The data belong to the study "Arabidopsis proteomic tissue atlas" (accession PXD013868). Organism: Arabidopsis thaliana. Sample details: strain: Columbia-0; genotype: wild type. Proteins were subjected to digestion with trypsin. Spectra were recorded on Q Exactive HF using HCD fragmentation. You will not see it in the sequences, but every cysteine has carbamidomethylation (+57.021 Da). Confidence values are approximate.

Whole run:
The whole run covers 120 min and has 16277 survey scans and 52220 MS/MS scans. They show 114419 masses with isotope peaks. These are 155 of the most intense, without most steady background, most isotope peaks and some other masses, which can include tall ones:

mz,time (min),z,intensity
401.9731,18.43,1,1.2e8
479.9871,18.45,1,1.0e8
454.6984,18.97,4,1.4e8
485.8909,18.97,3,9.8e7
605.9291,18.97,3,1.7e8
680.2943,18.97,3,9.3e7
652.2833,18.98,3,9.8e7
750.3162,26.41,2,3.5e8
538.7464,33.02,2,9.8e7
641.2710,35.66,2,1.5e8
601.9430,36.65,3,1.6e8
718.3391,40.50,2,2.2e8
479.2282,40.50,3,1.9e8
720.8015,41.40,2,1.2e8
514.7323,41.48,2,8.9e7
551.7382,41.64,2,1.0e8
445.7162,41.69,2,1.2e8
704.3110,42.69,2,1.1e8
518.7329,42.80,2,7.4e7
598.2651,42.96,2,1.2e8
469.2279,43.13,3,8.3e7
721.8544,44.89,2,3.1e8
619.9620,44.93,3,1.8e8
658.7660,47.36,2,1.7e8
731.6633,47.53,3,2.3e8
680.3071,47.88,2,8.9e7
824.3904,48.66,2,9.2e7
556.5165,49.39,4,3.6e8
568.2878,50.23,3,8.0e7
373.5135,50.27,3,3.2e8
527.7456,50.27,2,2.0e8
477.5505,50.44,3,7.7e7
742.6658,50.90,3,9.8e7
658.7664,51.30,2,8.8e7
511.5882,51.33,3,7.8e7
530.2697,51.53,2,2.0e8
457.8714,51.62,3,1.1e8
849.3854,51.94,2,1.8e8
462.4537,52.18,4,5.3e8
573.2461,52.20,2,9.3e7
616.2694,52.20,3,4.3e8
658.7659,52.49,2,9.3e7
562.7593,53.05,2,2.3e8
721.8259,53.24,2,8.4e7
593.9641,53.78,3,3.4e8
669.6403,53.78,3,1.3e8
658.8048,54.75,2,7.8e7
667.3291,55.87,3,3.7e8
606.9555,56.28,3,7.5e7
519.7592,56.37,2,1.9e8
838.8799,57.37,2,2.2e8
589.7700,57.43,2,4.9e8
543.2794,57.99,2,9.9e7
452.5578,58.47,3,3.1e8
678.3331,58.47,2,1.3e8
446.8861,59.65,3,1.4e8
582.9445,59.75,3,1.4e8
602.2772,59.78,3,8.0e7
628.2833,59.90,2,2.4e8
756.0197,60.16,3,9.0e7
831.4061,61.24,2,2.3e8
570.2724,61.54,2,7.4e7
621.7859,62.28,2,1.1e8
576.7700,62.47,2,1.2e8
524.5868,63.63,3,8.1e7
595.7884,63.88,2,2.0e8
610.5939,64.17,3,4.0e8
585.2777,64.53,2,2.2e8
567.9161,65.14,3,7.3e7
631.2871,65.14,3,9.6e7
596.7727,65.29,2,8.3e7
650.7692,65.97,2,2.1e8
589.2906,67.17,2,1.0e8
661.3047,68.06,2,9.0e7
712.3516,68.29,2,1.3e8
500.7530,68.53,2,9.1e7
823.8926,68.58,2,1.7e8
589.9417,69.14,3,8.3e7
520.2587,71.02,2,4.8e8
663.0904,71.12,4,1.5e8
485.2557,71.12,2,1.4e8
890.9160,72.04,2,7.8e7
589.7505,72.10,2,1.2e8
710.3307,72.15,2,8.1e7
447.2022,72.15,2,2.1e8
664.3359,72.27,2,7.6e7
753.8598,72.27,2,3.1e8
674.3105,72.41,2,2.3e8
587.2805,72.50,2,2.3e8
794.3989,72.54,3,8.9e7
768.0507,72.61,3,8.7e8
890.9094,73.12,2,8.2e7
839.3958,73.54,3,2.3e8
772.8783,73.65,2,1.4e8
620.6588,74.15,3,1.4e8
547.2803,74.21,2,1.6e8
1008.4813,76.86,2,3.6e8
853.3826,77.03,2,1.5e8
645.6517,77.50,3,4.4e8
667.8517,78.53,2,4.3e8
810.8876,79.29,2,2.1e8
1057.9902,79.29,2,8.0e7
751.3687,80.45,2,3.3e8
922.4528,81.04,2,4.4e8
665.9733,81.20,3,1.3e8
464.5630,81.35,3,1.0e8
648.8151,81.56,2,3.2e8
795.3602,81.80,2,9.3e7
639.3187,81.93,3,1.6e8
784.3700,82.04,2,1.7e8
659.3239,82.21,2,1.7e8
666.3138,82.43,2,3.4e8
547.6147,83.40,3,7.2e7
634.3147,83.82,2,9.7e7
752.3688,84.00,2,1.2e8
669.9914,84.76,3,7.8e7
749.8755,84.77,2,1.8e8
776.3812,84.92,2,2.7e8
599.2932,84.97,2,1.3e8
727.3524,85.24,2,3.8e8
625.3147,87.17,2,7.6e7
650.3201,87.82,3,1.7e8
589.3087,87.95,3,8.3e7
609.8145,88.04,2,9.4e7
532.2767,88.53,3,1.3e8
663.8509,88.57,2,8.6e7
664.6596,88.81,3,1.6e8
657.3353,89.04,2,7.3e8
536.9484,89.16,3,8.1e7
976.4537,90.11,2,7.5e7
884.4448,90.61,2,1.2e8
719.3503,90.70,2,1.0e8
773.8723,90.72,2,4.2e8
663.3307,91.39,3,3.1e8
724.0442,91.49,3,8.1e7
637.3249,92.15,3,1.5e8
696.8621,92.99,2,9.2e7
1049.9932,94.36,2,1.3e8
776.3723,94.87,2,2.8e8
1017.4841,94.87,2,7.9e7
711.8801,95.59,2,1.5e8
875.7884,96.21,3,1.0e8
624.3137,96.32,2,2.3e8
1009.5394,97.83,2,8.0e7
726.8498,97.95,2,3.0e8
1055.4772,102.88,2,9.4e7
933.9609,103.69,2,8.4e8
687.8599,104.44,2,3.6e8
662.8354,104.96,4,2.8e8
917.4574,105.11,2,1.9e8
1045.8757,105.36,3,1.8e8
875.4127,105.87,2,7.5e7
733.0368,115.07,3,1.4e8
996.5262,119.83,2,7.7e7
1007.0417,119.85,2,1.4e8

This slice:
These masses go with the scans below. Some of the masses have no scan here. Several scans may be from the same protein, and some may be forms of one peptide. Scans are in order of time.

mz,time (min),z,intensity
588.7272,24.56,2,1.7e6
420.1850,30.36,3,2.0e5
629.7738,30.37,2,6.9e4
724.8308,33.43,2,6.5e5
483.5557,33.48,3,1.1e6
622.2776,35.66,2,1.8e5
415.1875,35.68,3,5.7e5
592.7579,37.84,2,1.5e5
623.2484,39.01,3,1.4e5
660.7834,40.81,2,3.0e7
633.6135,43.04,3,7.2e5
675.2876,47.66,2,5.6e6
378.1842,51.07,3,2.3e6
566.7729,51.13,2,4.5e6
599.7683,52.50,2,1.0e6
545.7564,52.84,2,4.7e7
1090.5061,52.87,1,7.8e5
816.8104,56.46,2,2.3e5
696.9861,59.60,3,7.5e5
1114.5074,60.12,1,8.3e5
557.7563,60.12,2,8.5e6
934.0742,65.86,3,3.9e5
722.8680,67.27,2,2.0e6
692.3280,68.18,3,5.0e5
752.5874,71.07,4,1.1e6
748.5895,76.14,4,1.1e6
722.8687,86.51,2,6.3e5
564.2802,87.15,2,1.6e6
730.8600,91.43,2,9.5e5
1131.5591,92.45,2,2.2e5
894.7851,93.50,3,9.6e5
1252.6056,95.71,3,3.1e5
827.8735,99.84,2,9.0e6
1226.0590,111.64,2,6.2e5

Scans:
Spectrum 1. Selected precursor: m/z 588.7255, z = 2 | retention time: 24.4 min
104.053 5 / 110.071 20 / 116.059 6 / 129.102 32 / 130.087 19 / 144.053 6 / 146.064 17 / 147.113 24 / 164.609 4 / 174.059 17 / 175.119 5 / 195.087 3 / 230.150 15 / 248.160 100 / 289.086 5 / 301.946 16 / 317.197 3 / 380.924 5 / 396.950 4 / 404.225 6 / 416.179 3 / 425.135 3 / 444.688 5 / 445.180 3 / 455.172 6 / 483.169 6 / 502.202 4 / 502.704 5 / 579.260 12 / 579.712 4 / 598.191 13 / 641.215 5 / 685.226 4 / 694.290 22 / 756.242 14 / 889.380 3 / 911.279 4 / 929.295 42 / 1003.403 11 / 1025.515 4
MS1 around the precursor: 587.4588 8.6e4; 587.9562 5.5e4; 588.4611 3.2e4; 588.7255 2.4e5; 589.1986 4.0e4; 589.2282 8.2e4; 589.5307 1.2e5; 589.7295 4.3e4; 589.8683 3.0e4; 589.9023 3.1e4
ID: (ac)-MDGHDSEDTK (confidence 99%)
Ion assignments: y1 +K = 147.113, y2 +T = 248.160, y5 +SED = 579.260, y6 +D = 694.290, y7 2+ +H = 416.179, y8 2+ +G = 444.688, y9 +D = 1003.403, y9 2+ = 502.202, b1 +(ac)-M = 174.059, b2 +D = 289.086, b4 +GH = 483.169, b5 +D = 598.191, b6 +S = 685.226, b8 +ED = 929.295, y1-H2O = 129.102, y1-NH3 = 130.087, y2-H2O = 230.150, b8-H2O = 911.279, a1 = 146.064, a4 = 455.172, int(GH) = 195.087, immonium M = 104.053, immonium H = 110.071, y9 2+ 13C = 502.704

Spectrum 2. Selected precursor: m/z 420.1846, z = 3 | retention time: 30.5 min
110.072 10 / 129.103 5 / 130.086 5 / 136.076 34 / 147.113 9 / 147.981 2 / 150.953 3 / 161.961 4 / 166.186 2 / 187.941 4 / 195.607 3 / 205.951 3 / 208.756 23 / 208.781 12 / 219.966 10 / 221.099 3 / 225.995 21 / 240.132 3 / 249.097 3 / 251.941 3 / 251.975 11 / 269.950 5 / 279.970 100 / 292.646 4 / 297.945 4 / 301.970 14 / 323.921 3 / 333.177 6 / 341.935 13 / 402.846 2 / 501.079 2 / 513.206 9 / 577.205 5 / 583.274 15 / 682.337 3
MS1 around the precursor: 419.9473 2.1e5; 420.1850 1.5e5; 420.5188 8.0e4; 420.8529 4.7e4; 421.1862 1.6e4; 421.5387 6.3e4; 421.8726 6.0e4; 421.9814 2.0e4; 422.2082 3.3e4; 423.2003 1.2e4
ID: M(ox)EHYVYSGEK (confidence 90%)
Ion assignments: y1 +K = 147.113, y3 +GE = 333.177, y5 +YS = 583.274, y6 +V = 682.337, b4 = 577.205, y1-H2O = 129.103, y1-NH3 = 130.086, b4-CH4SO = 513.206, immonium H = 110.072, immonium Y = 136.076

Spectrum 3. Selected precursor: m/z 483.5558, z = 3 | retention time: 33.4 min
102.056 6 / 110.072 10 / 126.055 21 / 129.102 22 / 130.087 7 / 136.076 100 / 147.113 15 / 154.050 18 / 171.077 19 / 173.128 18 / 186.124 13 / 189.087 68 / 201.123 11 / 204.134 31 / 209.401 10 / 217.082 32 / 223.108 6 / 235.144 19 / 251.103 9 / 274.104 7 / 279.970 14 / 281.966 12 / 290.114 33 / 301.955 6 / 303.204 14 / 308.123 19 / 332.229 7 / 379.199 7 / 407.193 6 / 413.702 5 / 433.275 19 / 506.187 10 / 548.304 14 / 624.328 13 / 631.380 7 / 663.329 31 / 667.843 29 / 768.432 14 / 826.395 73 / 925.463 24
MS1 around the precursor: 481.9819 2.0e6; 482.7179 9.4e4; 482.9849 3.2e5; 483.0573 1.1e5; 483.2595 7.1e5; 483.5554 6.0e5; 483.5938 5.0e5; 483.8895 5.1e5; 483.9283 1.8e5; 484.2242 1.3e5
ID: SEGSYVYDDTGKK (confidence 98%)
Ion assignments: y1 +K = 147.113, y3 +GK = 332.229, y4 +T = 433.275, y5 +D = 548.304, y6 +D = 663.329, y7 +Y = 826.395, y7 2+ = 413.702, y8 +V = 925.463, b2 +SE = 217.082, b3 +G = 274.104, y1-H2O = 129.102, y1-NH3 = 130.087, b5-H2O = 506.187, a2 = 189.087, int(GK) = 186.124, int(SY-CO) = 223.108, int(SY) = 251.103, int(GSY-H2O) = 290.114, int(GSY) = 308.123, int(GSYV) = 407.193, immonium E = 102.056, immonium Y = 136.076

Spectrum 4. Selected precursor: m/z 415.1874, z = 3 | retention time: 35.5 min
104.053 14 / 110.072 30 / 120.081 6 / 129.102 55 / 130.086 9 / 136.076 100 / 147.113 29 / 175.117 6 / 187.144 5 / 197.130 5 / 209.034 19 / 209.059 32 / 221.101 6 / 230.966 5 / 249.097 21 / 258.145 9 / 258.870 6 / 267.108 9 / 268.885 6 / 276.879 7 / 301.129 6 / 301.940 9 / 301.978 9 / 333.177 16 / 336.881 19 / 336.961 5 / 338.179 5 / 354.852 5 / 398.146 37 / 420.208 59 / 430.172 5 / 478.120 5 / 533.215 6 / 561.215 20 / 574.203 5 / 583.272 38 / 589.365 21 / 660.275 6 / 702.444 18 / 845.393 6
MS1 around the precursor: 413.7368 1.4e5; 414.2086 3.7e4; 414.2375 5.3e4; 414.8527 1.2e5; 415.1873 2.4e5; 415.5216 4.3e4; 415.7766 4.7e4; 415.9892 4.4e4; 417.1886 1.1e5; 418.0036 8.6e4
ID: MEHYVYSGEK isolated at M+1 (confidence 99%)
Ion assignments: y1 +K = 147.113, y3 +GE = 333.177, y4 +S = 420.208, y5 +Y = 583.272, y7 +YV = 845.393, b3 +MEH = 398.146, b4 +Y = 561.215, b5 +V = 660.275, y1-H2O = 129.102, y1-NH3 = 130.086, y2-H2O = 258.145, a4 = 533.215, int(EH-H2O) = 249.097, int(EH) = 267.108, int(HY) = 301.129, int(EHY) = 430.172, immonium M = 104.053, immonium H = 110.072, immonium Y = 136.076

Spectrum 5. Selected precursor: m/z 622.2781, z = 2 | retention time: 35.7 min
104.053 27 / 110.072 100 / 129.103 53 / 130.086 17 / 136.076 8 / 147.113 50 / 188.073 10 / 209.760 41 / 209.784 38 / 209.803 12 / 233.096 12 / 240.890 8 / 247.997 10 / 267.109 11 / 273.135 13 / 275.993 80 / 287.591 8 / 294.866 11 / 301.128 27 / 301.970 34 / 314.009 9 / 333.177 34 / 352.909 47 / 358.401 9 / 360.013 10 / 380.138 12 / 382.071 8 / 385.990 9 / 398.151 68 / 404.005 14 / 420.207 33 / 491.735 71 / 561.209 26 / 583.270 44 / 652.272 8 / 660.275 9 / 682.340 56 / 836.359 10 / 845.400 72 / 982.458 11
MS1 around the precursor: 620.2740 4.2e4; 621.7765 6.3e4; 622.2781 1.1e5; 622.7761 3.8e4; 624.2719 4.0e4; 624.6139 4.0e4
ID: MEHYVYSGEK isolated at M+1 (confidence 99%)
Ion assignments: y1 +K = 147.113, y3 +GE = 333.177, y4 +S = 420.207, y5 +Y = 583.270, y6 +V = 682.340, y7 +Y = 845.400, y8 +H = 982.458, y8 2+ = 491.735, b3 +MEH = 398.151, b4 +Y = 561.209, b5 +V = 660.275, y1-H2O = 129.103, y1-NH3 = 130.086, b3-H2O = 380.138, a2 = 233.096, int(EH) = 267.109, int(HY-CO) = 273.135, int(HY) = 301.128, immonium M = 104.053, immonium H = 110.072, immonium Y = 136.076

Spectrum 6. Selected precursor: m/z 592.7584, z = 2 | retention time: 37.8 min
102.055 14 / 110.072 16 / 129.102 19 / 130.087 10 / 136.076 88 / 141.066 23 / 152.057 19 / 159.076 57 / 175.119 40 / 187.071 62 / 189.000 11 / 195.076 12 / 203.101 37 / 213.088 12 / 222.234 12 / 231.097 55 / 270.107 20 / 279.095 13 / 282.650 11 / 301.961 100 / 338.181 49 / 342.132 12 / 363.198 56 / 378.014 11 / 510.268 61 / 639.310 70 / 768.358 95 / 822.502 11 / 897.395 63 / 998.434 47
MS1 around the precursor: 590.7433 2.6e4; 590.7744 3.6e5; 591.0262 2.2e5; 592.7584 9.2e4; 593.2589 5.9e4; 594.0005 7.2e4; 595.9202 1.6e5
ID: GETEEEFSTR (confidence 99%)
Ion assignments: y1 +R = 175.119, y3 +ST = 363.198, y4 +F = 510.268, y5 +E = 639.310, y6 +E = 768.358, y7 +E = 897.395, y8 +T = 998.434, b2 +GE = 187.071, b3-H2O = 270.107, a2 = 159.076, int(ET-CO) = 203.101, int(ET-H2O) = 213.088, int(ET) = 231.097, immonium E = 102.055

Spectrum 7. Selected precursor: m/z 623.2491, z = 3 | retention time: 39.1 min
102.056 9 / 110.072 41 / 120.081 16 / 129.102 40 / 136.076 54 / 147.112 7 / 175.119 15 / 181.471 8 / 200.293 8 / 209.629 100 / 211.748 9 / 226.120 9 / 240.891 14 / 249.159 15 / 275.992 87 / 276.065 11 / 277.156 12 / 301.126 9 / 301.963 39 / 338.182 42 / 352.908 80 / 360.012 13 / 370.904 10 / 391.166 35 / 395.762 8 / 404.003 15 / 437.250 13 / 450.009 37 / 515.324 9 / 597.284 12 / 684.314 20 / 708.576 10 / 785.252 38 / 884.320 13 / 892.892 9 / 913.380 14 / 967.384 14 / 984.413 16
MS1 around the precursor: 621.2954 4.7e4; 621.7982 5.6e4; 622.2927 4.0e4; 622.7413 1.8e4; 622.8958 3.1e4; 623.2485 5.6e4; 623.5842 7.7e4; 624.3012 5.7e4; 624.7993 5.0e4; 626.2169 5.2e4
ID: N(deam)CDHQEVADNSCVYR (confidence 95%)
Ion assignments: y1 +R = 175.119, y2 +Y = 338.182, y3 +V = 437.250, y4 +C = 597.284, y5 +S = 684.314, y7 +DN = 913.380, y8 +A = 984.413, b2 +N(deam)C = 276.065, b6 = 785.252, b7 +V = 884.320, y6-NH3 2+ = 391.166, y8-NH3 = 967.384, immonium E = 102.056, immonium H = 110.072, immonium Y = 136.076

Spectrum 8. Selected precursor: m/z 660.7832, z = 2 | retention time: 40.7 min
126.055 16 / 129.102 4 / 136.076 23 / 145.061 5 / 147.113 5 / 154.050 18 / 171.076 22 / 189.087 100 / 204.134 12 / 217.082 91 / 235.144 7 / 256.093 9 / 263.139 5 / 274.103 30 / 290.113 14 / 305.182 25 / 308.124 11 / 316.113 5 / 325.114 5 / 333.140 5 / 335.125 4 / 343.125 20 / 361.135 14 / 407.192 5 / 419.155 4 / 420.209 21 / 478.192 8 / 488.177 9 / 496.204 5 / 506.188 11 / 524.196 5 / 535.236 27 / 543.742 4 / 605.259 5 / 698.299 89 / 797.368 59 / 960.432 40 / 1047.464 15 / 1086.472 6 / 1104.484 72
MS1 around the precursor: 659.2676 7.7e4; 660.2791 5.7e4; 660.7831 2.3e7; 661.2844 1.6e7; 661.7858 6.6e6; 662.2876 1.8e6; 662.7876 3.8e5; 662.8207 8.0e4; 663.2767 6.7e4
Relative to scan 3, this peptide measures about 128.09 Da lighter. The peaks in common include that scan's b2, b3 and y1. Shifted by that mass: scan 3's y3 to 204.134 (y2 here), y4 to 305.182 (y3 here), y5 to 420.209 (y4 here), y6 to 535.236 (y5 here), y7 to 698.299 (y6 here).
ID: SEGSYVYDDTGK (confidence 99%)
Ion assignments: y1 +K = 147.113, y2 +G = 204.134, y3 +T = 305.182, y4 +D = 420.209, y5 +D = 535.236, y6 +Y = 698.299, y7 +V = 797.368, y8 +Y = 960.432, y9 +S = 1047.464, y10 +G = 1104.484, b2 +SE = 217.082, b3 +G = 274.103, b4 +S = 361.135, b5 +Y = 524.196, y1-H2O = 129.102, y10-H2O = 1086.472, y10-H2O 2+ = 543.742, b3-H2O = 256.093, b4-H2O = 343.125, b5-H2O = 506.188, b6-H2O = 605.259, a2 = 189.087, a4 = 333.140, a5 = 496.204, int(GS) = 145.061, int(YV-CO) = 235.144, int(YV) = 263.139, int(GSY-H2O) = 290.113, int(GSY) = 308.124, int(GSYV) = 407.192, immonium Y = 136.076

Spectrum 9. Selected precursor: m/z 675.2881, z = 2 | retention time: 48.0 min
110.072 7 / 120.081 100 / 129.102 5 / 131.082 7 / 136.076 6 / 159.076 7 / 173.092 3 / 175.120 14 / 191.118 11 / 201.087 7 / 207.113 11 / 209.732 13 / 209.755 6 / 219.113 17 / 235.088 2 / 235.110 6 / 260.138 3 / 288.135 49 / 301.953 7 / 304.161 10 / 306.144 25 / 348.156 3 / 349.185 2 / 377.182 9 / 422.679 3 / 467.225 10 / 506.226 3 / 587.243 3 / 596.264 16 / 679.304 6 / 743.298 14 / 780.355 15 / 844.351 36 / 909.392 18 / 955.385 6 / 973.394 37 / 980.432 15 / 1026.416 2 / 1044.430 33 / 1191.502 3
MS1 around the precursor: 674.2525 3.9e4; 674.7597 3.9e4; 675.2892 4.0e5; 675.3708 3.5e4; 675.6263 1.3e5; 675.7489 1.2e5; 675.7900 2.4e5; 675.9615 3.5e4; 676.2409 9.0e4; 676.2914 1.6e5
ID: ASFAETM(ox)EYER (confidence 99%)
Ion assignments: y1 +R = 175.120, y2 +E = 304.161, y3 +Y = 467.225, y4 +E = 596.264, y5 +M(ox) = 743.298, y6 +T = 844.351, y6 2+ = 422.679, y7 +E = 973.394, y8 +A = 1044.430, y9 +F = 1191.502, b2 +AS = 159.076, b3 +F = 306.144, b4 +A = 377.182, b5 +E = 506.226, y5-CH4SO = 679.304, y6-CH4SO = 780.355, y7-CH4SO = 909.392, y7-H2O = 955.385, y8-CH4SO = 980.432, y8-H2O = 1026.416, y9-H2O 2+ = 587.243, b3-H2O = 288.135, a2 = 131.082, a4 = 349.185, int(AE-CO) = 173.092, int(FA-CO) = 191.118, int(AE) = 201.087, int(SF-CO) = 207.113, int(FA) = 219.113, int(SF) = 235.110, int(FAE) = 348.156, immonium F = 120.081, immonium Y = 136.076

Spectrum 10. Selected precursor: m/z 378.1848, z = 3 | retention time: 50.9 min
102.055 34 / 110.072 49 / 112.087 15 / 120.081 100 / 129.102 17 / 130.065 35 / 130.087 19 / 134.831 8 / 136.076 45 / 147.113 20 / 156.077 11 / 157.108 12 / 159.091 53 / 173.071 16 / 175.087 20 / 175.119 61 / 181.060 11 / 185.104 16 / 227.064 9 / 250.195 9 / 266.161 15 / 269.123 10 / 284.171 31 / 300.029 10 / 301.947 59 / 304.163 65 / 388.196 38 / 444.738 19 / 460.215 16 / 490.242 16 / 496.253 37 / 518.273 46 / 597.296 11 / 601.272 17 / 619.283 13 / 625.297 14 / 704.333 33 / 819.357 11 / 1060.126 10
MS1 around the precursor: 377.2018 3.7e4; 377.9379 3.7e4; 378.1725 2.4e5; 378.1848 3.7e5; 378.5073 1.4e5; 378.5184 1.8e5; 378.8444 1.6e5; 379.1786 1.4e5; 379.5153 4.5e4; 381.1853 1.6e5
ID: EDLREWER (confidence 99%)
Ion assignments: y1 +R = 175.119, y2 +E = 304.163, y3 +W = 490.242, y4 +E = 619.283, y5 2+ +R = 388.196, y6 2+ +L = 444.738, y1-H2O = 157.108, y4-H2O = 601.272, b2-H2O = 227.064, b4-H2O = 496.253, b5-H2O = 625.297, a1 = 102.055, immonium R-NH3 = 112.087, immonium W = 159.091

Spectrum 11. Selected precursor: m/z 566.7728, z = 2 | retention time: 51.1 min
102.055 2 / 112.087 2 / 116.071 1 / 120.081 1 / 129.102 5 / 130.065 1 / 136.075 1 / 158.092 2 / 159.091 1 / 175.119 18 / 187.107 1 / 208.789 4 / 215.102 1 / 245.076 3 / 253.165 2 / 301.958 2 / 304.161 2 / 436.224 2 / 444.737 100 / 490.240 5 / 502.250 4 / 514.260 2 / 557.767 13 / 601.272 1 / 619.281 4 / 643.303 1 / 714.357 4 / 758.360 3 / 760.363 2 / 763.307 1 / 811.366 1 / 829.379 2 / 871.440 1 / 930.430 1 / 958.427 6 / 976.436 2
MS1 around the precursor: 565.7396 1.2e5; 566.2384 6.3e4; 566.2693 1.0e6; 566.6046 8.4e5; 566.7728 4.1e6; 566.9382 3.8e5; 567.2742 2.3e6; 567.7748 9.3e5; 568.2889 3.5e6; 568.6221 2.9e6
Same neutral mass as scan 10, in a different charge state and at about the same time. The peaks in common include scan 10's y1, y2, y3, y4 and y6 2+.
ID: EDLREWER (confidence 99%)
Ion assignments: y1 +R = 175.119, y2 +E = 304.161, y3 +W = 490.240, y4 +E = 619.281, y6 2+ +LR = 444.737, y7 2+ +D = 502.250, b2 +ED = 245.076, b4 +LR = 514.260, b5 +E = 643.303, b6 +W = 829.379, b7 +E = 958.427, y1-NH3 = 158.092, y4-H2O = 601.272, y5-NH3 = 758.360, y6-NH3 = 871.440, y6-NH3 2+ = 436.224, b6-H2O = 811.366, a1 = 102.055, a7 = 930.430, parent-H2O 2+ = 557.767, immonium R-NH3 = 112.087, immonium W = 159.091

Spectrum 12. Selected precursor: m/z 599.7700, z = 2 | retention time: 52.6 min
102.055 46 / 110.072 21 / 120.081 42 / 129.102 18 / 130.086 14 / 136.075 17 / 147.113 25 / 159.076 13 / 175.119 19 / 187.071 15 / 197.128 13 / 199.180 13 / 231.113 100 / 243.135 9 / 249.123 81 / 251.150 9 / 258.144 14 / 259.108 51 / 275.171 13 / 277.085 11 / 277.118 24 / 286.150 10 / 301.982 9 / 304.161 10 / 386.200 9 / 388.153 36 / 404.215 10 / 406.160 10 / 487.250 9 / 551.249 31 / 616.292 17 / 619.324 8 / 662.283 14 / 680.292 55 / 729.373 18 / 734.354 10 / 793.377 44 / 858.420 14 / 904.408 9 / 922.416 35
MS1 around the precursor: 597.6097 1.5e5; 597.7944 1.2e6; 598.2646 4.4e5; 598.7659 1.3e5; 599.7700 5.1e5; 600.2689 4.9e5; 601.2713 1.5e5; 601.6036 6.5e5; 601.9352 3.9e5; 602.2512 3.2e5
ID: EFELEM(ox)EQK (confidence 99%)
Ion assignments: y1 +K = 147.113, y2 +Q = 275.171, y3 +E = 404.215, y4 +M(ox) = 551.249, y5 +E = 680.292, y6 +L = 793.377, y7 +E = 922.416, b2 +EF = 277.118, b3 +E = 406.160, y1-H2O = 129.102, y1-NH3 = 130.086, y2-NH3 = 258.144, y3-H2O = 386.200, y4-CH4SO = 487.250, y5-CH4SO = 616.292, y5-H2O = 662.283, y6-CH4SO = 729.373, y7-CH4SO = 858.420, y7-H2O = 904.408, b2-H2O = 259.108, b3-H2O = 388.153, a1 = 102.055, a2 = 249.123, int(EL) = 243.135, int(EM(ox)) = 277.085, immonium F = 120.081

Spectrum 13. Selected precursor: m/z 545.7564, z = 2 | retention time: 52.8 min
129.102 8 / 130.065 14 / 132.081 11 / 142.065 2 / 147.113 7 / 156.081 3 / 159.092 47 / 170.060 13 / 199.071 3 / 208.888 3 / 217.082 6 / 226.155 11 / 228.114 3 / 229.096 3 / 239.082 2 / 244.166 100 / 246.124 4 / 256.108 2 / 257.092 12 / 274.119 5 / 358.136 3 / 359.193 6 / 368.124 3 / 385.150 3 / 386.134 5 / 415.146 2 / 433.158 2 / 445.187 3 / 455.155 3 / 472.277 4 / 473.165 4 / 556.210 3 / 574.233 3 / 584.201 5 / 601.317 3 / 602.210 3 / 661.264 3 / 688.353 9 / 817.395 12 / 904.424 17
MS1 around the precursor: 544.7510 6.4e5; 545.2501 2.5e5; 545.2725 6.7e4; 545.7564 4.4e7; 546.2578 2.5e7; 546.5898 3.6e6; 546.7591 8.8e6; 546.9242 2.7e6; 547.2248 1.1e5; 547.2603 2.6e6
ID: WSESEIDPK (confidence 99%)
Ion assignments: y1 +K = 147.113, y2 +P = 244.166, y3 +D = 359.193, y4 +I = 472.277, y5 +E = 601.317, y6 +S = 688.353, y7 +E = 817.395, y8 +S = 904.424, b2 +WS = 274.119, y1-H2O = 129.102, y2-H2O = 226.155, b2-H2O = 256.108, b3-H2O = 385.150, a2 = 246.124, int(SE-H2O) = 199.071, int(SE) = 217.082, int(SESE) = 433.158, immonium W = 159.092

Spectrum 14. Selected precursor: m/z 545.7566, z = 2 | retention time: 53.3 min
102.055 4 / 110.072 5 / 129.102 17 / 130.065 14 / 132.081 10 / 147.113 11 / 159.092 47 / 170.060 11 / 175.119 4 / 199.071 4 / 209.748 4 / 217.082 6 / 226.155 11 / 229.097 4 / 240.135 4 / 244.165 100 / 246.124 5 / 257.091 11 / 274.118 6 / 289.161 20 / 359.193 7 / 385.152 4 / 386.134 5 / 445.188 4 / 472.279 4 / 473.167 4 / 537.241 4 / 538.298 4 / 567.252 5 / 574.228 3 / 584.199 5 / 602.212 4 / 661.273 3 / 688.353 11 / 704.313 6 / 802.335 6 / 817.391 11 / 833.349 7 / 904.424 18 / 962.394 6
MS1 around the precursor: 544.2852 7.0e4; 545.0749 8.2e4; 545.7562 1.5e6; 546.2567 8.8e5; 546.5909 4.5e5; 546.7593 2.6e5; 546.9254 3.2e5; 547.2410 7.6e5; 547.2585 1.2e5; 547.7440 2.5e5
The same precursor as scan 13. The peaks in common include scan 13's b2, y1, y2, y3, y4, y6, y7 and y8.
ID: WSESEIDPK (confidence 99%)
Ion assignments: y1 +K = 147.113, y2 +P = 244.165, y3 +D = 359.193, y4 +I = 472.279, y6 +SE = 688.353, y7 +E = 817.391, y8 +S = 904.424, b2 +WS = 274.118, y1-H2O = 129.102, y2-H2O = 226.155, b3-H2O = 385.152, a2 = 246.124, parent-NH3 2+ = 537.241, int(SE-H2O) = 199.071, int(SE) = 217.082, immonium E = 102.055, immonium W = 159.092

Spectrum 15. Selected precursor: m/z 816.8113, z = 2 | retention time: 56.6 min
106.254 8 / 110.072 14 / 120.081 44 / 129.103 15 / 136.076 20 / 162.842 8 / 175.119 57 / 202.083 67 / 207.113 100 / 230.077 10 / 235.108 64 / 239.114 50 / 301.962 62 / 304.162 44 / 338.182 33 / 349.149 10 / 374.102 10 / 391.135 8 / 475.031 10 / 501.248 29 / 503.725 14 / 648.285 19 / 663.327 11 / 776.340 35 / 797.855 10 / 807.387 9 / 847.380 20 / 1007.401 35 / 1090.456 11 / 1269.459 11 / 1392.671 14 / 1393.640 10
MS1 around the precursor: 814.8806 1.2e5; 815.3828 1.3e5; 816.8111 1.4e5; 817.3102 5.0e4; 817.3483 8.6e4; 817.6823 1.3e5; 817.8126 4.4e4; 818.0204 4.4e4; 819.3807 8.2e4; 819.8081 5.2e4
ID: SFEDM(ox)CAQM(ox)YYR (confidence 99%)
Ion assignments: y1 +R = 175.119, y2 +Y = 338.182, y3 +Y = 501.248, y4 +M(ox) = 648.285, y5 +Q = 776.340, y6 +A = 847.380, y7 +C = 1007.401, y9 +DM(ox) = 1269.459, b2 +SF = 235.108, a2 = 207.113, immonium F = 120.081, immonium Y = 136.076

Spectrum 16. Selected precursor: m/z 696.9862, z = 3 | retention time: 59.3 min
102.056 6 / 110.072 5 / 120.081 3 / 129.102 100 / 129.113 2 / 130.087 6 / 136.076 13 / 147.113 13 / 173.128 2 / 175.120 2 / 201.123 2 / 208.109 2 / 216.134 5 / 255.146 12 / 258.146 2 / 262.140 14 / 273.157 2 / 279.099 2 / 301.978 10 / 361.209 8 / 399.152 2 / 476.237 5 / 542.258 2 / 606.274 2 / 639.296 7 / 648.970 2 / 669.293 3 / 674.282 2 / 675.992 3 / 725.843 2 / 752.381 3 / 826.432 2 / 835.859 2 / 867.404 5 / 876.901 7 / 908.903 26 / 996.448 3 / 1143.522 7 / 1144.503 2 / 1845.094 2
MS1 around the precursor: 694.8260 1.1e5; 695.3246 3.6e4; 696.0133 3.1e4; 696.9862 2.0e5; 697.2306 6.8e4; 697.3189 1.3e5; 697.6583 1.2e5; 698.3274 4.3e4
ID: GSKPGDEM(ox)KFEDIYDVDK (confidence 99%)
Ion assignments: y1 +K = 147.113, y2 +D = 262.140, y3 +V = 361.209, y4 +D = 476.237, y5 +Y = 639.296, y6 +I = 752.381, y7 +D = 867.404, y8 +E = 996.448, y9 +F = 1143.522, y15 2+ = 908.903, y15 3+ = 606.274, y16 3+ +K = 648.970, b3 +GSK = 273.157, b6 +PGD = 542.258, b12 2+ = 669.293, b13 2+ +I = 725.843, y1-H2O = 129.102, y1-NH3 = 130.087, y15-CH4SO 2+ = 876.901, b3-H2O = 255.146, int(SK) = 216.134, int(YD) = 279.099, int(PGDE) = 399.152, int(PGDEM(ox)K) = 674.282, immonium E = 102.056, immonium F = 120.081, immonium Y = 136.076

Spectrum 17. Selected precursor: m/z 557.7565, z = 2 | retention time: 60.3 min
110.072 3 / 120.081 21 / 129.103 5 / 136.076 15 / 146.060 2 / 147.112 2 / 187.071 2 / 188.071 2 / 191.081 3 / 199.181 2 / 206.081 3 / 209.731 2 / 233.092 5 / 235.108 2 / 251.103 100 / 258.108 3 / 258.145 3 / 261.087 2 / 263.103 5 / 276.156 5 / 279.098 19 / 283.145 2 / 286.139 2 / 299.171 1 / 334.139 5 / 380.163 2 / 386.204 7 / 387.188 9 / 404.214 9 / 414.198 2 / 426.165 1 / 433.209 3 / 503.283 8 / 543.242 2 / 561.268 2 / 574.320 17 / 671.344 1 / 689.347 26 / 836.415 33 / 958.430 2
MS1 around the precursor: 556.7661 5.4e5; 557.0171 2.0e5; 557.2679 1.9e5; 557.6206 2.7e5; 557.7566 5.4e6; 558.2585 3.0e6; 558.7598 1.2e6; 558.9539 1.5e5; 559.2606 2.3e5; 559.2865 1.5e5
ID: DYFDAVQEK (confidence 99%)
Ion assignments: y1 +K = 147.112, y2 +E = 276.156, y3 +Q = 404.214, y4 +V = 503.283, y5 +A = 574.320, y6 +D = 689.347, y7 +F = 836.415, b2 +DY = 279.098, b3 +F = 426.165, y1-H2O = 129.103, y2-H2O = 258.145, y3-H2O = 386.204, y3-NH3 = 387.188, b2-H2O = 261.087, a2 = 251.103, int(DA) = 187.071, int(FD-CO) = 235.108, int(QE) = 258.108, int(FD) = 263.103, int(DAV) = 286.139, int(AVQ) = 299.171, int(FDA) = 334.139, int(DAVQ) = 414.198, int(FDAV) = 433.209, immonium F = 120.081, immonium Y = 136.076

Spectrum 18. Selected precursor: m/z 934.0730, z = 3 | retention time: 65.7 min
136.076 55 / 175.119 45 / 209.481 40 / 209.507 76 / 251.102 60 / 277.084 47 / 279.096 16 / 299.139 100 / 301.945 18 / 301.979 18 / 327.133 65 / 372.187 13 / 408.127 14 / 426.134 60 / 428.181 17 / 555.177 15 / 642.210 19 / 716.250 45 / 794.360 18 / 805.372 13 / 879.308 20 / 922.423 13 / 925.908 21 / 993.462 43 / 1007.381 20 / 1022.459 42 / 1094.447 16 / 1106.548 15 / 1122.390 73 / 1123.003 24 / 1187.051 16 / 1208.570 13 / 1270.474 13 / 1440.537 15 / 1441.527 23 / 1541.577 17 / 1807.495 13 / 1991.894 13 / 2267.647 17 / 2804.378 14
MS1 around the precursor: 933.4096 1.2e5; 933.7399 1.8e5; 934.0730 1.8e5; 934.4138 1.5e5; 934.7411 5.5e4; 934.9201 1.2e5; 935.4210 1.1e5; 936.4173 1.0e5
ID: none found

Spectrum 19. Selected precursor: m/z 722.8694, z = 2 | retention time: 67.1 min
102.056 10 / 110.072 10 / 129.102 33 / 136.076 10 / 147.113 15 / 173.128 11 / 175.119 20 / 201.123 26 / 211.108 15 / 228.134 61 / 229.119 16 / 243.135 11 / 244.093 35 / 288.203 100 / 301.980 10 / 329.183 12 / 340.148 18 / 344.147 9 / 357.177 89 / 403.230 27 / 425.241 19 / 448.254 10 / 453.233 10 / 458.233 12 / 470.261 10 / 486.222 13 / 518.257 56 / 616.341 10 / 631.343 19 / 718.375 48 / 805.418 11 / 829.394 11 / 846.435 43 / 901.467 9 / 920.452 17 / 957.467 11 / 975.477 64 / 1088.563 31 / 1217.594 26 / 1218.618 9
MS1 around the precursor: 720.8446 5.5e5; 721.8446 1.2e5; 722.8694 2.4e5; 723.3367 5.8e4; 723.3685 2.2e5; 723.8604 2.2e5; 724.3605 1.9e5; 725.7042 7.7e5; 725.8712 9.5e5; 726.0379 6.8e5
ID: INELEQSIN(deam)DLR (confidence 99%)
Ion assignments: y1 +R = 175.119, y2 +L = 288.203, y3 +D = 403.230, y4 +N(deam) = 518.257, y5 +I = 631.343, y6 +S = 718.375, y7 +Q = 846.435, y8 +E = 975.477, y9 +L = 1088.563, y10 +E = 1217.594, b2 +IN = 228.134, b3 +E = 357.177, b4 +L = 470.261, y8-H2O = 957.467, b2-NH3 = 211.108, b3-NH3 = 340.148, b4-NH3 = 453.233, a3 = 329.183, int(SI-CO) = 173.128, int(SI) = 201.123, int(IN(deam)) = 229.119, int(EL) = 243.135, int(NE) = 244.093, int(IN(deam)D) = 344.147, int(NELE) = 486.222, immonium E = 102.056

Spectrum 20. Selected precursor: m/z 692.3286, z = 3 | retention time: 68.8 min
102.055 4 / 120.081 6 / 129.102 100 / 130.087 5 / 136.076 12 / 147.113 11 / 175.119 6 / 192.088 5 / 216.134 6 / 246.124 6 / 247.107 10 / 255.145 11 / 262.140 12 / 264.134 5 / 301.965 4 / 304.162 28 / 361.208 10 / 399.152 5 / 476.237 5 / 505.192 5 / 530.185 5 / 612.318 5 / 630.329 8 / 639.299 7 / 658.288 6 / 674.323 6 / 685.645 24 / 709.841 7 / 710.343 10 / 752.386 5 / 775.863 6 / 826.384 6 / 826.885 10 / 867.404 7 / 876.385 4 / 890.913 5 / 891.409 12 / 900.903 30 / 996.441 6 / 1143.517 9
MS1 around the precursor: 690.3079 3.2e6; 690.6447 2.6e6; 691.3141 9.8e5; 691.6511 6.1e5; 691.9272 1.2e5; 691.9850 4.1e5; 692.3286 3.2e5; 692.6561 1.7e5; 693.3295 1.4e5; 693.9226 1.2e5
ID: GSKPGDEMKFEDIYDVDK isolated at M+2 (confidence 90%)
Ion assignments: y1 +K = 147.113, y2 +D = 262.140, y3 +V = 361.208, y4 +D = 476.237, y5 +Y = 639.299, y6 +I = 752.386, y7 +D = 867.404, y8 +E = 996.441, y9 +F = 1143.517, y15 2+ = 900.903, y1-H2O = 129.102, y1-NH3 = 130.087, b3-H2O = 255.145, parent-H2O 3+ = 685.645, int(PGDE) = 399.152, int(PGDEMK) = 658.288, immonium E = 102.055, immonium F = 120.081, immonium Y = 136.076

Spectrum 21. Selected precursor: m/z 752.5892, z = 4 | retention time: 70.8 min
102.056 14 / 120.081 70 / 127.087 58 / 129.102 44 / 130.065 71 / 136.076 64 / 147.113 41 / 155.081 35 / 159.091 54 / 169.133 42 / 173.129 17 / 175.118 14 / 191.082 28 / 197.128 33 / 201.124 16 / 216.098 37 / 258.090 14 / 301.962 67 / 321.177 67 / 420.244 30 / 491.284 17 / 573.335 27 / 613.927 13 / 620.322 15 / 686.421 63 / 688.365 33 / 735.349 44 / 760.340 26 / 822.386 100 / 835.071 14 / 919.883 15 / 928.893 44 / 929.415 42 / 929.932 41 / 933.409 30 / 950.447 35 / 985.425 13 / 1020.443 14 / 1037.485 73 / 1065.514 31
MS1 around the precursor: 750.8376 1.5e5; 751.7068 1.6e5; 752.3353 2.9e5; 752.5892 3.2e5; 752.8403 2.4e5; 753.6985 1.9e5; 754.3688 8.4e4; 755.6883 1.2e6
ID: GPWM(ox)EDSHELKPCWSISQSDEAVSSK isolated at M+1 (confidence 55%); or GPW(ox)MEDSHELKPCWSISQSDEAVSSK isolated at M+1 (confidence 15%); or GPWMEDSHELKPCW(ox)SISQSDEAVSSK isolated at M+1 (confidence 15%)
The doubt is over which residue is modified.
Ion assignments (first sequence): y1 +K = 147.113, y3 +SS = 321.177, y4 +V = 420.244, y5 +A = 491.284, y6 +E = 620.322, y7 +D = 735.349, y8 +S = 822.386, y9 +Q = 950.447, y10 +S = 1037.485, b2 +GP = 155.081, b15 2+ = 928.893, b16 2+ +I = 985.425, y1-H2O = 129.102, y9-NH3 = 933.409, y10-NH3 = 1020.443, b15-H2O 2+ = 919.883, a2 = 127.087, int(SI-CO) = 173.129, int(SI) = 201.124, int(SQ) = 216.098, int(PC) = 258.090, immonium E = 102.056, immonium W = 159.091

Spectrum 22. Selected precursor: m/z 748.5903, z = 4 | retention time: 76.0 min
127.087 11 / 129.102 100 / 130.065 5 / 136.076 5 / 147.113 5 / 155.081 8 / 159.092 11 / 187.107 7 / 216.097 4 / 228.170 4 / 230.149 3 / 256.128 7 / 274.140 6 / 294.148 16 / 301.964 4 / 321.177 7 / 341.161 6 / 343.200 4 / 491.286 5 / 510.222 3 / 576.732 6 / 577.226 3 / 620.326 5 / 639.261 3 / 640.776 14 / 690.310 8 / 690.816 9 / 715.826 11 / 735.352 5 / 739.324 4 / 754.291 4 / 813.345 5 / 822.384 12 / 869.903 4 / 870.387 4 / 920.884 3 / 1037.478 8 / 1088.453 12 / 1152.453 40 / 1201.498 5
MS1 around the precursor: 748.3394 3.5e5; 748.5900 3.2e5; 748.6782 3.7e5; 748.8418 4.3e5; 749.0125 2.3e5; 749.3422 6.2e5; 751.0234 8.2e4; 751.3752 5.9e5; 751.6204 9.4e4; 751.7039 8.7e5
ID: GPWMEDSHELKPCWSISQSDEAVSSK isolated at M+1 (confidence 90%)
Ion assignments: y1 +K = 147.113, y3 +SS = 321.177, y5 +AV = 491.286, y6 +E = 620.326, y7 +D = 735.352, y8 +S = 822.384, y10 +SQ = 1037.478, b2 +GP = 155.081, b3 +W = 341.161, b15 2+ = 920.884, y1-H2O = 129.102, a2 = 127.087, int(VSS-H2O) = 256.128, int(VSS) = 274.140, immonium W = 159.092

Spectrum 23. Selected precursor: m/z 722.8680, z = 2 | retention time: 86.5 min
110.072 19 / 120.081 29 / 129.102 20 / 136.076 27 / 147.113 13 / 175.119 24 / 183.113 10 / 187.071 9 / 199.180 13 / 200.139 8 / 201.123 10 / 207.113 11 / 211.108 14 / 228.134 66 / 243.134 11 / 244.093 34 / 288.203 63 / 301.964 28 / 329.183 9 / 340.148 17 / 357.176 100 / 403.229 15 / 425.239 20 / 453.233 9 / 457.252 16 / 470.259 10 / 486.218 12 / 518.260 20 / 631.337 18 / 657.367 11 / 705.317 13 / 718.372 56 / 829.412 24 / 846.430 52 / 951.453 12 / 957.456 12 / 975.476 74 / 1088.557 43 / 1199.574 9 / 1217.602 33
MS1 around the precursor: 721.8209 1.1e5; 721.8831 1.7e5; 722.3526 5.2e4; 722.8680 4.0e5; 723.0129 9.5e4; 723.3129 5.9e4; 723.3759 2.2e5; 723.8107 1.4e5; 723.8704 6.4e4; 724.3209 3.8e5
The same precursor as scan 19, but 19 min later. Recurring here: scan 19's y3, y4, y5, y6, y7, y8, y9 and y10.
ID: INELEQSIN(deam)DLR (confidence 99%)
Ion assignments: y1 +R = 175.119, y2 +L = 288.203, y3 +D = 403.229, y4 +N(deam) = 518.260, y5 +I = 631.337, y6 +S = 718.372, y7 +Q = 846.430, y8 +E = 975.476, y9 +L = 1088.557, y10 +E = 1217.602, b2 +IN = 228.134, b3 +E = 357.176, b4 +L = 470.259, y7-NH3 = 829.412, y8-H2O = 957.456, b2-NH3 = 211.108, b3-NH3 = 340.148, b4-NH3 = 453.233, a2 = 200.139, a3 = 329.183, int(SI-H2O) = 183.113, int(SI) = 201.123, int(EL) = 243.134, int(NE) = 244.093, int(NELE) = 486.218

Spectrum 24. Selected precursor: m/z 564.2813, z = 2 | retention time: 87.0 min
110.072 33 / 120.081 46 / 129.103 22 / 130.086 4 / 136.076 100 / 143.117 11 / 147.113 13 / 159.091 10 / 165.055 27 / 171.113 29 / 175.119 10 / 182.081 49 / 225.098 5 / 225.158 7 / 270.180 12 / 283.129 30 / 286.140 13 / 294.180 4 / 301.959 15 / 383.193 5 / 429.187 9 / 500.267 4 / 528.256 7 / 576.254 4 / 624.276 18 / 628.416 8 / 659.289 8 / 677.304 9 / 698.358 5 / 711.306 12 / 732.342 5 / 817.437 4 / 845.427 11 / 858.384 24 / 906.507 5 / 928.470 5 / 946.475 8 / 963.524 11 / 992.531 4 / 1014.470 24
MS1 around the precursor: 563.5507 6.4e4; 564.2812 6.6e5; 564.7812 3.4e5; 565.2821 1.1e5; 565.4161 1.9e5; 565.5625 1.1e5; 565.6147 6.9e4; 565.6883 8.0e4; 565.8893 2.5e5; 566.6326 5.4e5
ID: LGVFSHGFTY (confidence 99%)
Ion assignments: y1 +Y = 182.081, y2 +T = 283.129, y5 +HGF = 624.276, y6 +S = 711.306, y7 +F = 858.384, y9 +GV = 1014.470, b2 +LG = 171.113, b3 +V = 270.180, b7 = 698.358, b8 +F = 845.427, b9 +T = 946.475, b9-H2O = 928.470, a2 = 143.117, a8 = 817.437, int(SH) = 225.098, int(FSHG) = 429.187, immonium H = 110.072, immonium F = 120.081, immonium Y = 136.076

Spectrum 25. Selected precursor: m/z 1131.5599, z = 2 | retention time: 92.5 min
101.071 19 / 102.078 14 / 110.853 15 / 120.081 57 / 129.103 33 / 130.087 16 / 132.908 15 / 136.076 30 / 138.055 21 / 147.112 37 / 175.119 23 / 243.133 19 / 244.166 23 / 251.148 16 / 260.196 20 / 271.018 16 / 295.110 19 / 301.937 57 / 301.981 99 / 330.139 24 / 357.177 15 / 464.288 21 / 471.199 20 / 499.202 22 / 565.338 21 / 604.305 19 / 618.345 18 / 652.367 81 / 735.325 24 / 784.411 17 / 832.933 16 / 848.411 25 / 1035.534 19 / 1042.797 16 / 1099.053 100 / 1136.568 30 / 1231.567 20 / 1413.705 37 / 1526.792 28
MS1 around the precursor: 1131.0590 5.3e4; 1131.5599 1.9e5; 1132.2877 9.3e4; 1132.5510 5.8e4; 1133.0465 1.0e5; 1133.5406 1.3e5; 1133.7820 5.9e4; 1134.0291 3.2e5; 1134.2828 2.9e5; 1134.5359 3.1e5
ID: M(ox)FGFVHLYNGQEAVSTGFIK isolated at M+1 (confidence 90%)
Ion assignments: y1 +K = 147.112, y2 +I = 260.196, y4 +GF = 464.288, y5 +T = 565.338, y6 +S = 652.367, y13 = 1413.705, y14 +L = 1526.792, b2 +M(ox)F = 295.110, b4 +GF = 499.202, b6 +VH = 735.325, b7 +L = 848.411, y1-H2O = 129.103, y1-NH3 = 130.087, b7-CH4SO = 784.411, parent-CH4SO 2+ = 1099.053, immonium Q = 101.071, immonium F = 120.081, immonium Y = 136.076

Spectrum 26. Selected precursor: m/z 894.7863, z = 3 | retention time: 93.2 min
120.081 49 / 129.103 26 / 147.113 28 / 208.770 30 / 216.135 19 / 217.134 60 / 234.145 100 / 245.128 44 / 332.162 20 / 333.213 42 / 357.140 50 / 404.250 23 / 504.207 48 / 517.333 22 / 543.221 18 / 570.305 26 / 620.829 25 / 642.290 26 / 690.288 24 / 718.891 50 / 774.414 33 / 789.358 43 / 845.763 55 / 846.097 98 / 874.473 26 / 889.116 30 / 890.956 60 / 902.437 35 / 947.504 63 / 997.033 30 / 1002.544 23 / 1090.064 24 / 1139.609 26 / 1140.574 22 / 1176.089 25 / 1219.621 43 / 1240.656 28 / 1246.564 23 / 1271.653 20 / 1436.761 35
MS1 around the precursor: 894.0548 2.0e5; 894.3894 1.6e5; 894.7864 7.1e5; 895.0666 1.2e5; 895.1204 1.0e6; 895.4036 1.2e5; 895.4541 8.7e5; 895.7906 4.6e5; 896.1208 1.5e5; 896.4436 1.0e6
ID: FPSGDWVISEQPVTHQDLELAVSK (confidence 98%)
Ion assignments: y1 +K = 147.113, y2 +S = 234.145, y3 +V = 333.213, y4 +A = 404.250, y5 +L = 517.333, y8 +DLE = 874.473, y9 +Q = 1002.544, y10 +H = 1139.609, y10 2+ = 570.305, y11 +T = 1240.656, y11 2+ = 620.829, y13 +PV = 1436.761, y13 2+ = 718.891, y16 2+ +SEQ = 890.956, y17 2+ +I = 947.504, y18 2+ +V = 997.033, y19 2+ +W = 1090.064, y21 2+ +GD = 1176.089, y22 2+ +S = 1219.621, y23 3+ +P = 845.763, b2 +FP = 245.128, b3 +S = 332.162, b5 +GD = 504.207, b6 +W = 690.288, b7 +V = 789.358, b8 +I = 902.437, b11 +SEQ = 1246.564, y1-H2O = 129.103, y2-H2O = 216.135, y14-NH3 2+ = 774.414, a2 = 217.134, parent-NH3 3+ = 889.116, int(PSGD) = 357.140, int(PSGDW) = 543.221, int(PSGDWV) = 642.290, immonium F = 120.081, y23 3+ 13C = 846.097

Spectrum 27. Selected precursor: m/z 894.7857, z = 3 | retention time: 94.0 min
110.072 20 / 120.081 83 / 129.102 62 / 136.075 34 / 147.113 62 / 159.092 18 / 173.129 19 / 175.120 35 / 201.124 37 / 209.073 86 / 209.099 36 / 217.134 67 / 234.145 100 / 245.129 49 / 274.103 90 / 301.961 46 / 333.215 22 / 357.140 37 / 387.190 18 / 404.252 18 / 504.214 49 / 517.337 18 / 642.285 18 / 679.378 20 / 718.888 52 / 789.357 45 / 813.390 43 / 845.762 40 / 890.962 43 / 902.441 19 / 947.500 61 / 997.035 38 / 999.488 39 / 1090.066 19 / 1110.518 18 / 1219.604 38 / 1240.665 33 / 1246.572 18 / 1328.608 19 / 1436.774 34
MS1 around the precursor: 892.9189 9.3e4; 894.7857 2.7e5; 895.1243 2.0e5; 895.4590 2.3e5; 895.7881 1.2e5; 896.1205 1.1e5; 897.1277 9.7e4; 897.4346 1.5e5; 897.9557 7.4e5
Same precursor as scan 26. Shared peaks include scan 26's y13, y13 2+, y16 2+, y17 2+, y18 2+, y19 2+, y22 2+ and y23 3+.
ID: FPSGDWVISEQPVTHQDLELAVSK (confidence 99%)
Ion assignments: y1 +K = 147.113, y2 +S = 234.145, y3 +V = 333.215, y4 +A = 404.252, y5 +L = 517.337, y11 = 1240.665, y13 +PV = 1436.774, y13 2+ = 718.888, y16 2+ +SEQ = 890.962, y17 2+ +I = 947.500, y18 2+ +V = 997.035, y19 2+ +W = 1090.066, y22 2+ +SGD = 1219.604, y23 3+ +P = 845.762, b2 +FP = 245.129, b5 +SGD = 504.214, b7 +WV = 789.357, b8 +I = 902.441, b11 +SEQ = 1246.572, y1-H2O = 129.102, a2 = 217.134, int(IS-CO) = 173.129, int(IS) = 201.124, int(PSGD) = 357.140, int(PSGDWV) = 642.285, immonium H = 110.072, immonium F = 120.081, immonium W = 159.092

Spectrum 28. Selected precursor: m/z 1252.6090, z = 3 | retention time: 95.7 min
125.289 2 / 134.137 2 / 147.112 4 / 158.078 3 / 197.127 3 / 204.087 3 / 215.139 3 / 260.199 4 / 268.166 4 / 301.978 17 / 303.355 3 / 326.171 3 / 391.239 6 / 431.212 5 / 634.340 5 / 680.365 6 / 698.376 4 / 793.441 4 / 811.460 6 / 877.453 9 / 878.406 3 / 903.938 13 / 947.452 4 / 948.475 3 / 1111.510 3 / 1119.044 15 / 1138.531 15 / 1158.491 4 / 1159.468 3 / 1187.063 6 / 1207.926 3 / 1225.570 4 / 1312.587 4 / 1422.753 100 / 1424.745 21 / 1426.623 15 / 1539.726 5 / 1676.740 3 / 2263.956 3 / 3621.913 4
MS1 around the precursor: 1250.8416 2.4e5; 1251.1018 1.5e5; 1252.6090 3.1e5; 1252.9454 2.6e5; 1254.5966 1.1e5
ID: no reliable match

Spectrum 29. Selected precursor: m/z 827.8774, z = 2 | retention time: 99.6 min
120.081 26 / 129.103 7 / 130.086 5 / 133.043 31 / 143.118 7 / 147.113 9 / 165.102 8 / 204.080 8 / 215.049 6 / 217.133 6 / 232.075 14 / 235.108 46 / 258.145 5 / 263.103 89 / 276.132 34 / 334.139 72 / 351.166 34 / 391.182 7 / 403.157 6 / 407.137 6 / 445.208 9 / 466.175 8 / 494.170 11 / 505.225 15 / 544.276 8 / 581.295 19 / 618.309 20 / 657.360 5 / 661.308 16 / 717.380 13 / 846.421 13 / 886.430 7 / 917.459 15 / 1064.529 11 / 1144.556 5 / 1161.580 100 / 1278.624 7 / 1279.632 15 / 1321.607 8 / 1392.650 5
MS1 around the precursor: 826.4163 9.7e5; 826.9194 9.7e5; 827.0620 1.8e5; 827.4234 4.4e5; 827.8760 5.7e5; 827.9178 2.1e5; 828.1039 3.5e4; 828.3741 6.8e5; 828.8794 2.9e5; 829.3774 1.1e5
ID: DFACPFAEVLNDEK (confidence 99%)
Ion assignments: y1 +K = 147.113, y3 +DE = 391.182, y4 +N = 505.225, y5 +L = 618.309, y6 +V = 717.380, y7 +E = 846.421, y8 +A = 917.459, y9 +F = 1064.529, y10 +P = 1161.580, y10 2+ = 581.295, y11 +C = 1321.607, y11 2+ = 661.308, y12 +A = 1392.650, b2 +DF = 263.103, b3 +A = 334.139, b4 +C = 494.170, y1-H2O = 129.103, y1-NH3 = 130.086, y2-H2O = 258.145, y10-NH3 = 1144.556, a2 = 235.108, a4 = 466.175, int(AC-CO) = 204.080, int(AC) = 232.075, int(PFAE) = 445.208, int(PFAEV) = 544.276, int(PFAEVL) = 657.360, immonium F = 120.081, immonium C(cam) = 133.043

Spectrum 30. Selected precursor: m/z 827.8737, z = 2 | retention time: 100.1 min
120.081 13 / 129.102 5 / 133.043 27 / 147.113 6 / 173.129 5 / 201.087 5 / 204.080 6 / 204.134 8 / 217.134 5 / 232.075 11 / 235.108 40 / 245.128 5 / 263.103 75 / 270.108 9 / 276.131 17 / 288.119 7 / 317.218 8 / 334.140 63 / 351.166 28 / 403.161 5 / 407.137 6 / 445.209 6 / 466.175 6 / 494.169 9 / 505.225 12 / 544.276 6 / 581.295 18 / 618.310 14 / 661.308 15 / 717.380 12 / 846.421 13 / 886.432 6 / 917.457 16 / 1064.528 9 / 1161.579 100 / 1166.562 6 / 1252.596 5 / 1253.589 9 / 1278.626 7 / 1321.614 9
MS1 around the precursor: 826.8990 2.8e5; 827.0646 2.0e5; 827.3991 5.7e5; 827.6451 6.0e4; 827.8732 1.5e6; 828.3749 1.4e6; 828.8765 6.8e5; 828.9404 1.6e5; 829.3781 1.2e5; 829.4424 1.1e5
The same precursor as scan 29. Shared peaks include that scan's y6, y7, y8, y9, y10, y10 2+, y11 and y11 2+.
ID: DFACPFAEVLNDEK (confidence 99%)
Ion assignments: y1 +K = 147.113, y4 +NDE = 505.225, y5 +L = 618.310, y6 +V = 717.380, y7 +E = 846.421, y8 +A = 917.457, y9 +F = 1064.528, y10 +P = 1161.579, y10 2+ = 581.295, y11 +C = 1321.614, y11 2+ = 661.308, b2 +DF = 263.103, b3 +A = 334.140, b4 +C = 494.169, y1-H2O = 129.102, a2 = 235.108, a4 = 466.175, int(AE) = 201.087, int(AC-CO) = 204.080, int(PF-CO) = 217.134, int(AC) = 232.075, int(PF) = 245.128, int(PFAE) = 445.209, int(PFAEV) = 544.276, immonium F = 120.081, immonium C(cam) = 133.043

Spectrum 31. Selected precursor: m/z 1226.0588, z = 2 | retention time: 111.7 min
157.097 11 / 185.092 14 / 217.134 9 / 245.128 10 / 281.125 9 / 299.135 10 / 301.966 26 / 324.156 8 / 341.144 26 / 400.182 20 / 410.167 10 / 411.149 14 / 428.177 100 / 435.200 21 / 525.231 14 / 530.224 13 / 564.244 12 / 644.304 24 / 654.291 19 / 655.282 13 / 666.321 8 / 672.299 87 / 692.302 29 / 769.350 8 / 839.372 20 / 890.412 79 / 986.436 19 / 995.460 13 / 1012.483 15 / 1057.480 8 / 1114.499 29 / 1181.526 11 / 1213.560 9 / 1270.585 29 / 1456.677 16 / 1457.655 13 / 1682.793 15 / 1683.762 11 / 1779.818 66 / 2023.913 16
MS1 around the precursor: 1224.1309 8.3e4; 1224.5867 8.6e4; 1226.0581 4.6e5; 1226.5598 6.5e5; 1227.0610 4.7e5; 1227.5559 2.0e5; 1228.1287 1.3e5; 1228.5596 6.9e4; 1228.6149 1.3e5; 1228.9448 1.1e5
ID: SPNEPFPPEWGVGAFFGAECQK (confidence 99%)
Ion assignments: y3 +CQK = 435.200, y4 +E = 564.244, y6 +GA = 692.302, y7 +F = 839.372, y8 +F = 986.436, y9 +A = 1057.480, y10 +G = 1114.499, y11 +V = 1213.560, y12 +G = 1270.585, y13 +W = 1456.677, y16 +PPE = 1779.818, y16 2+ = 890.412, y18 2+ +PF = 1012.483, b2 +SP = 185.092, b3 +N = 299.135, b4 +E = 428.177, b5 +P = 525.231, b6 +F = 672.299, b7 +P = 769.350, b10 +PEW = 1181.526, b3-H2O = 281.125, b4-H2O = 410.167, b4-NH3 = 411.149, b6-H2O = 654.291, a2 = 157.097, a4 = 400.182, a6 = 644.304, int(PF-CO) = 217.134, int(PF) = 245.128, int(PPE) = 324.156, int(PNE) = 341.144, int(PPEWGV) = 666.321

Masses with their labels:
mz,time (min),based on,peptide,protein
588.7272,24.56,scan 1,(ac)-MDGHDSEDTK,HSBP
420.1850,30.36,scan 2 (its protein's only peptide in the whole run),M(ox)EHYVYSGEK,GAG1At protein (A0A654EFE4) (rests on one peptide)
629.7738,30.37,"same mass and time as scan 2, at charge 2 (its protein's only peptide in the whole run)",M(ox)EHYVYSGEK,GAG1At protein (A0A654EFE4) (rests on one peptide)
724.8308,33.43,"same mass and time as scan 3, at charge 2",SEGSYVYDDTGKK,POP2
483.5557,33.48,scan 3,SEGSYVYDDTGKK,POP2
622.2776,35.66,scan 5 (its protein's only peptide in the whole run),MEHYVYSGEK isolated at M+1,GAG1At protein (A0A654EFE4) (rests on one peptide)
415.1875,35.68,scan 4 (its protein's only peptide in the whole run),MEHYVYSGEK isolated at M+1,GAG1At protein (A0A654EFE4) (rests on one peptide)
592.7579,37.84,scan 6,GETEEEFSTR,POP2
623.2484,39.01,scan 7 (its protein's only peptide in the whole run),N(deam)CDHQEVADNSCVYR,NRPB9A (rests on one peptide)
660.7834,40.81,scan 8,SEGSYVYDDTGK,POP2
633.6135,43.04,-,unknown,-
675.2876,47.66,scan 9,ASFAETM(ox)EYER,CRWN1
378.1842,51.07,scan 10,EDLREWER,CRWN1
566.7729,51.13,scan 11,EDLREWER,CRWN1
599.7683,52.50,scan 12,EFELEM(ox)EQK,CRWN1
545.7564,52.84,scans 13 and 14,WSESEIDPK,PAP2
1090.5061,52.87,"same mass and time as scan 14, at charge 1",WSESEIDPK,PAP2
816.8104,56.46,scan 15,SFEDM(ox)CAQM(ox)YYR,PDH-E1 ALPHA
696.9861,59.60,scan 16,GSKPGDEM(ox)KFEDIYDVDK,MSR2
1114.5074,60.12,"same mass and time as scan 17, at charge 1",DYFDAVQEK,MSR2
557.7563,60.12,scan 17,DYFDAVQEK,MSR2
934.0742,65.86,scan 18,unknown,-
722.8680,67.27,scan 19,INELEQSIN(deam)DLR,HSBP
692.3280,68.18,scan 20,GSKPGDEMKFEDIYDVDK isolated at M+2,MSR2
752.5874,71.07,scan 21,GPWM(ox)EDSHELKPCWSISQSDEAVSSK isolated at M+1 (site uncertain),MSR2
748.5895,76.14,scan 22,GPWMEDSHELKPCWSISQSDEAVSSK isolated at M+1,MSR2
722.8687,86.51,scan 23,INELEQSIN(deam)DLR,HSBP
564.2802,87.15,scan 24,LGVFSHGFTY,POP2
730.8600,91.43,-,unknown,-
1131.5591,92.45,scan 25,M(ox)FGFVHLYNGQEAVSTGFIK isolated at M+1,PDH-E1 ALPHA
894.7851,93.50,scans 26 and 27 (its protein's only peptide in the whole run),FPSGDWVISEQPVTHQDLELAVSK,SPD1 (rests on one peptide)
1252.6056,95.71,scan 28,unknown,-
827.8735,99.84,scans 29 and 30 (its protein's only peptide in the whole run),DFACPFAEVLNDEK,LLG2 (or a close relative) (rests on one peptide)
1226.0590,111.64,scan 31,SPNEPFPPEWGVGAFFGAECQK,POP2

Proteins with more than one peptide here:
- Scans 1, 19 and 23: 2 peptides of Heat shock factor-binding protein (HSBP, Q8GW48). These scans cover residues 1-10 and 49-60 of its 86 residues.
- Scans 3, 6, 8, 24 and 31: 5 peptides of Gamma-aminobutyrate transaminase POP2, mitochondrial (POP2, Q94CE5). These scans cover residues 76-88, 233-242, 356-365 and 431-452 of its 504 residues.
- Scans 9, 10, 11 and 12: 3 peptides of Protein CROWDED NUCLEI 1 (CRWN1, F4HRT5). These scans cover residues 230-237, 355-363 and 583-593 of its 1132 residues.
- Scans 15 and 25: 2 peptides of Pyruvate dehydrogenase E1 component subunit alpha-3, chloroplastic (PDH-E1 ALPHA, O24457). These scans cover residues 96-107 and 110-129 of its 428 residues.
- Scans 16, 17, 20, 21 and 22: 3 peptides of Protein MANNAN SYNTHESIS-RELATED 2 (MSR2, Q0WPA5). These scans cover residues 28-36, 67-92 and 131-148 of its 423 residues.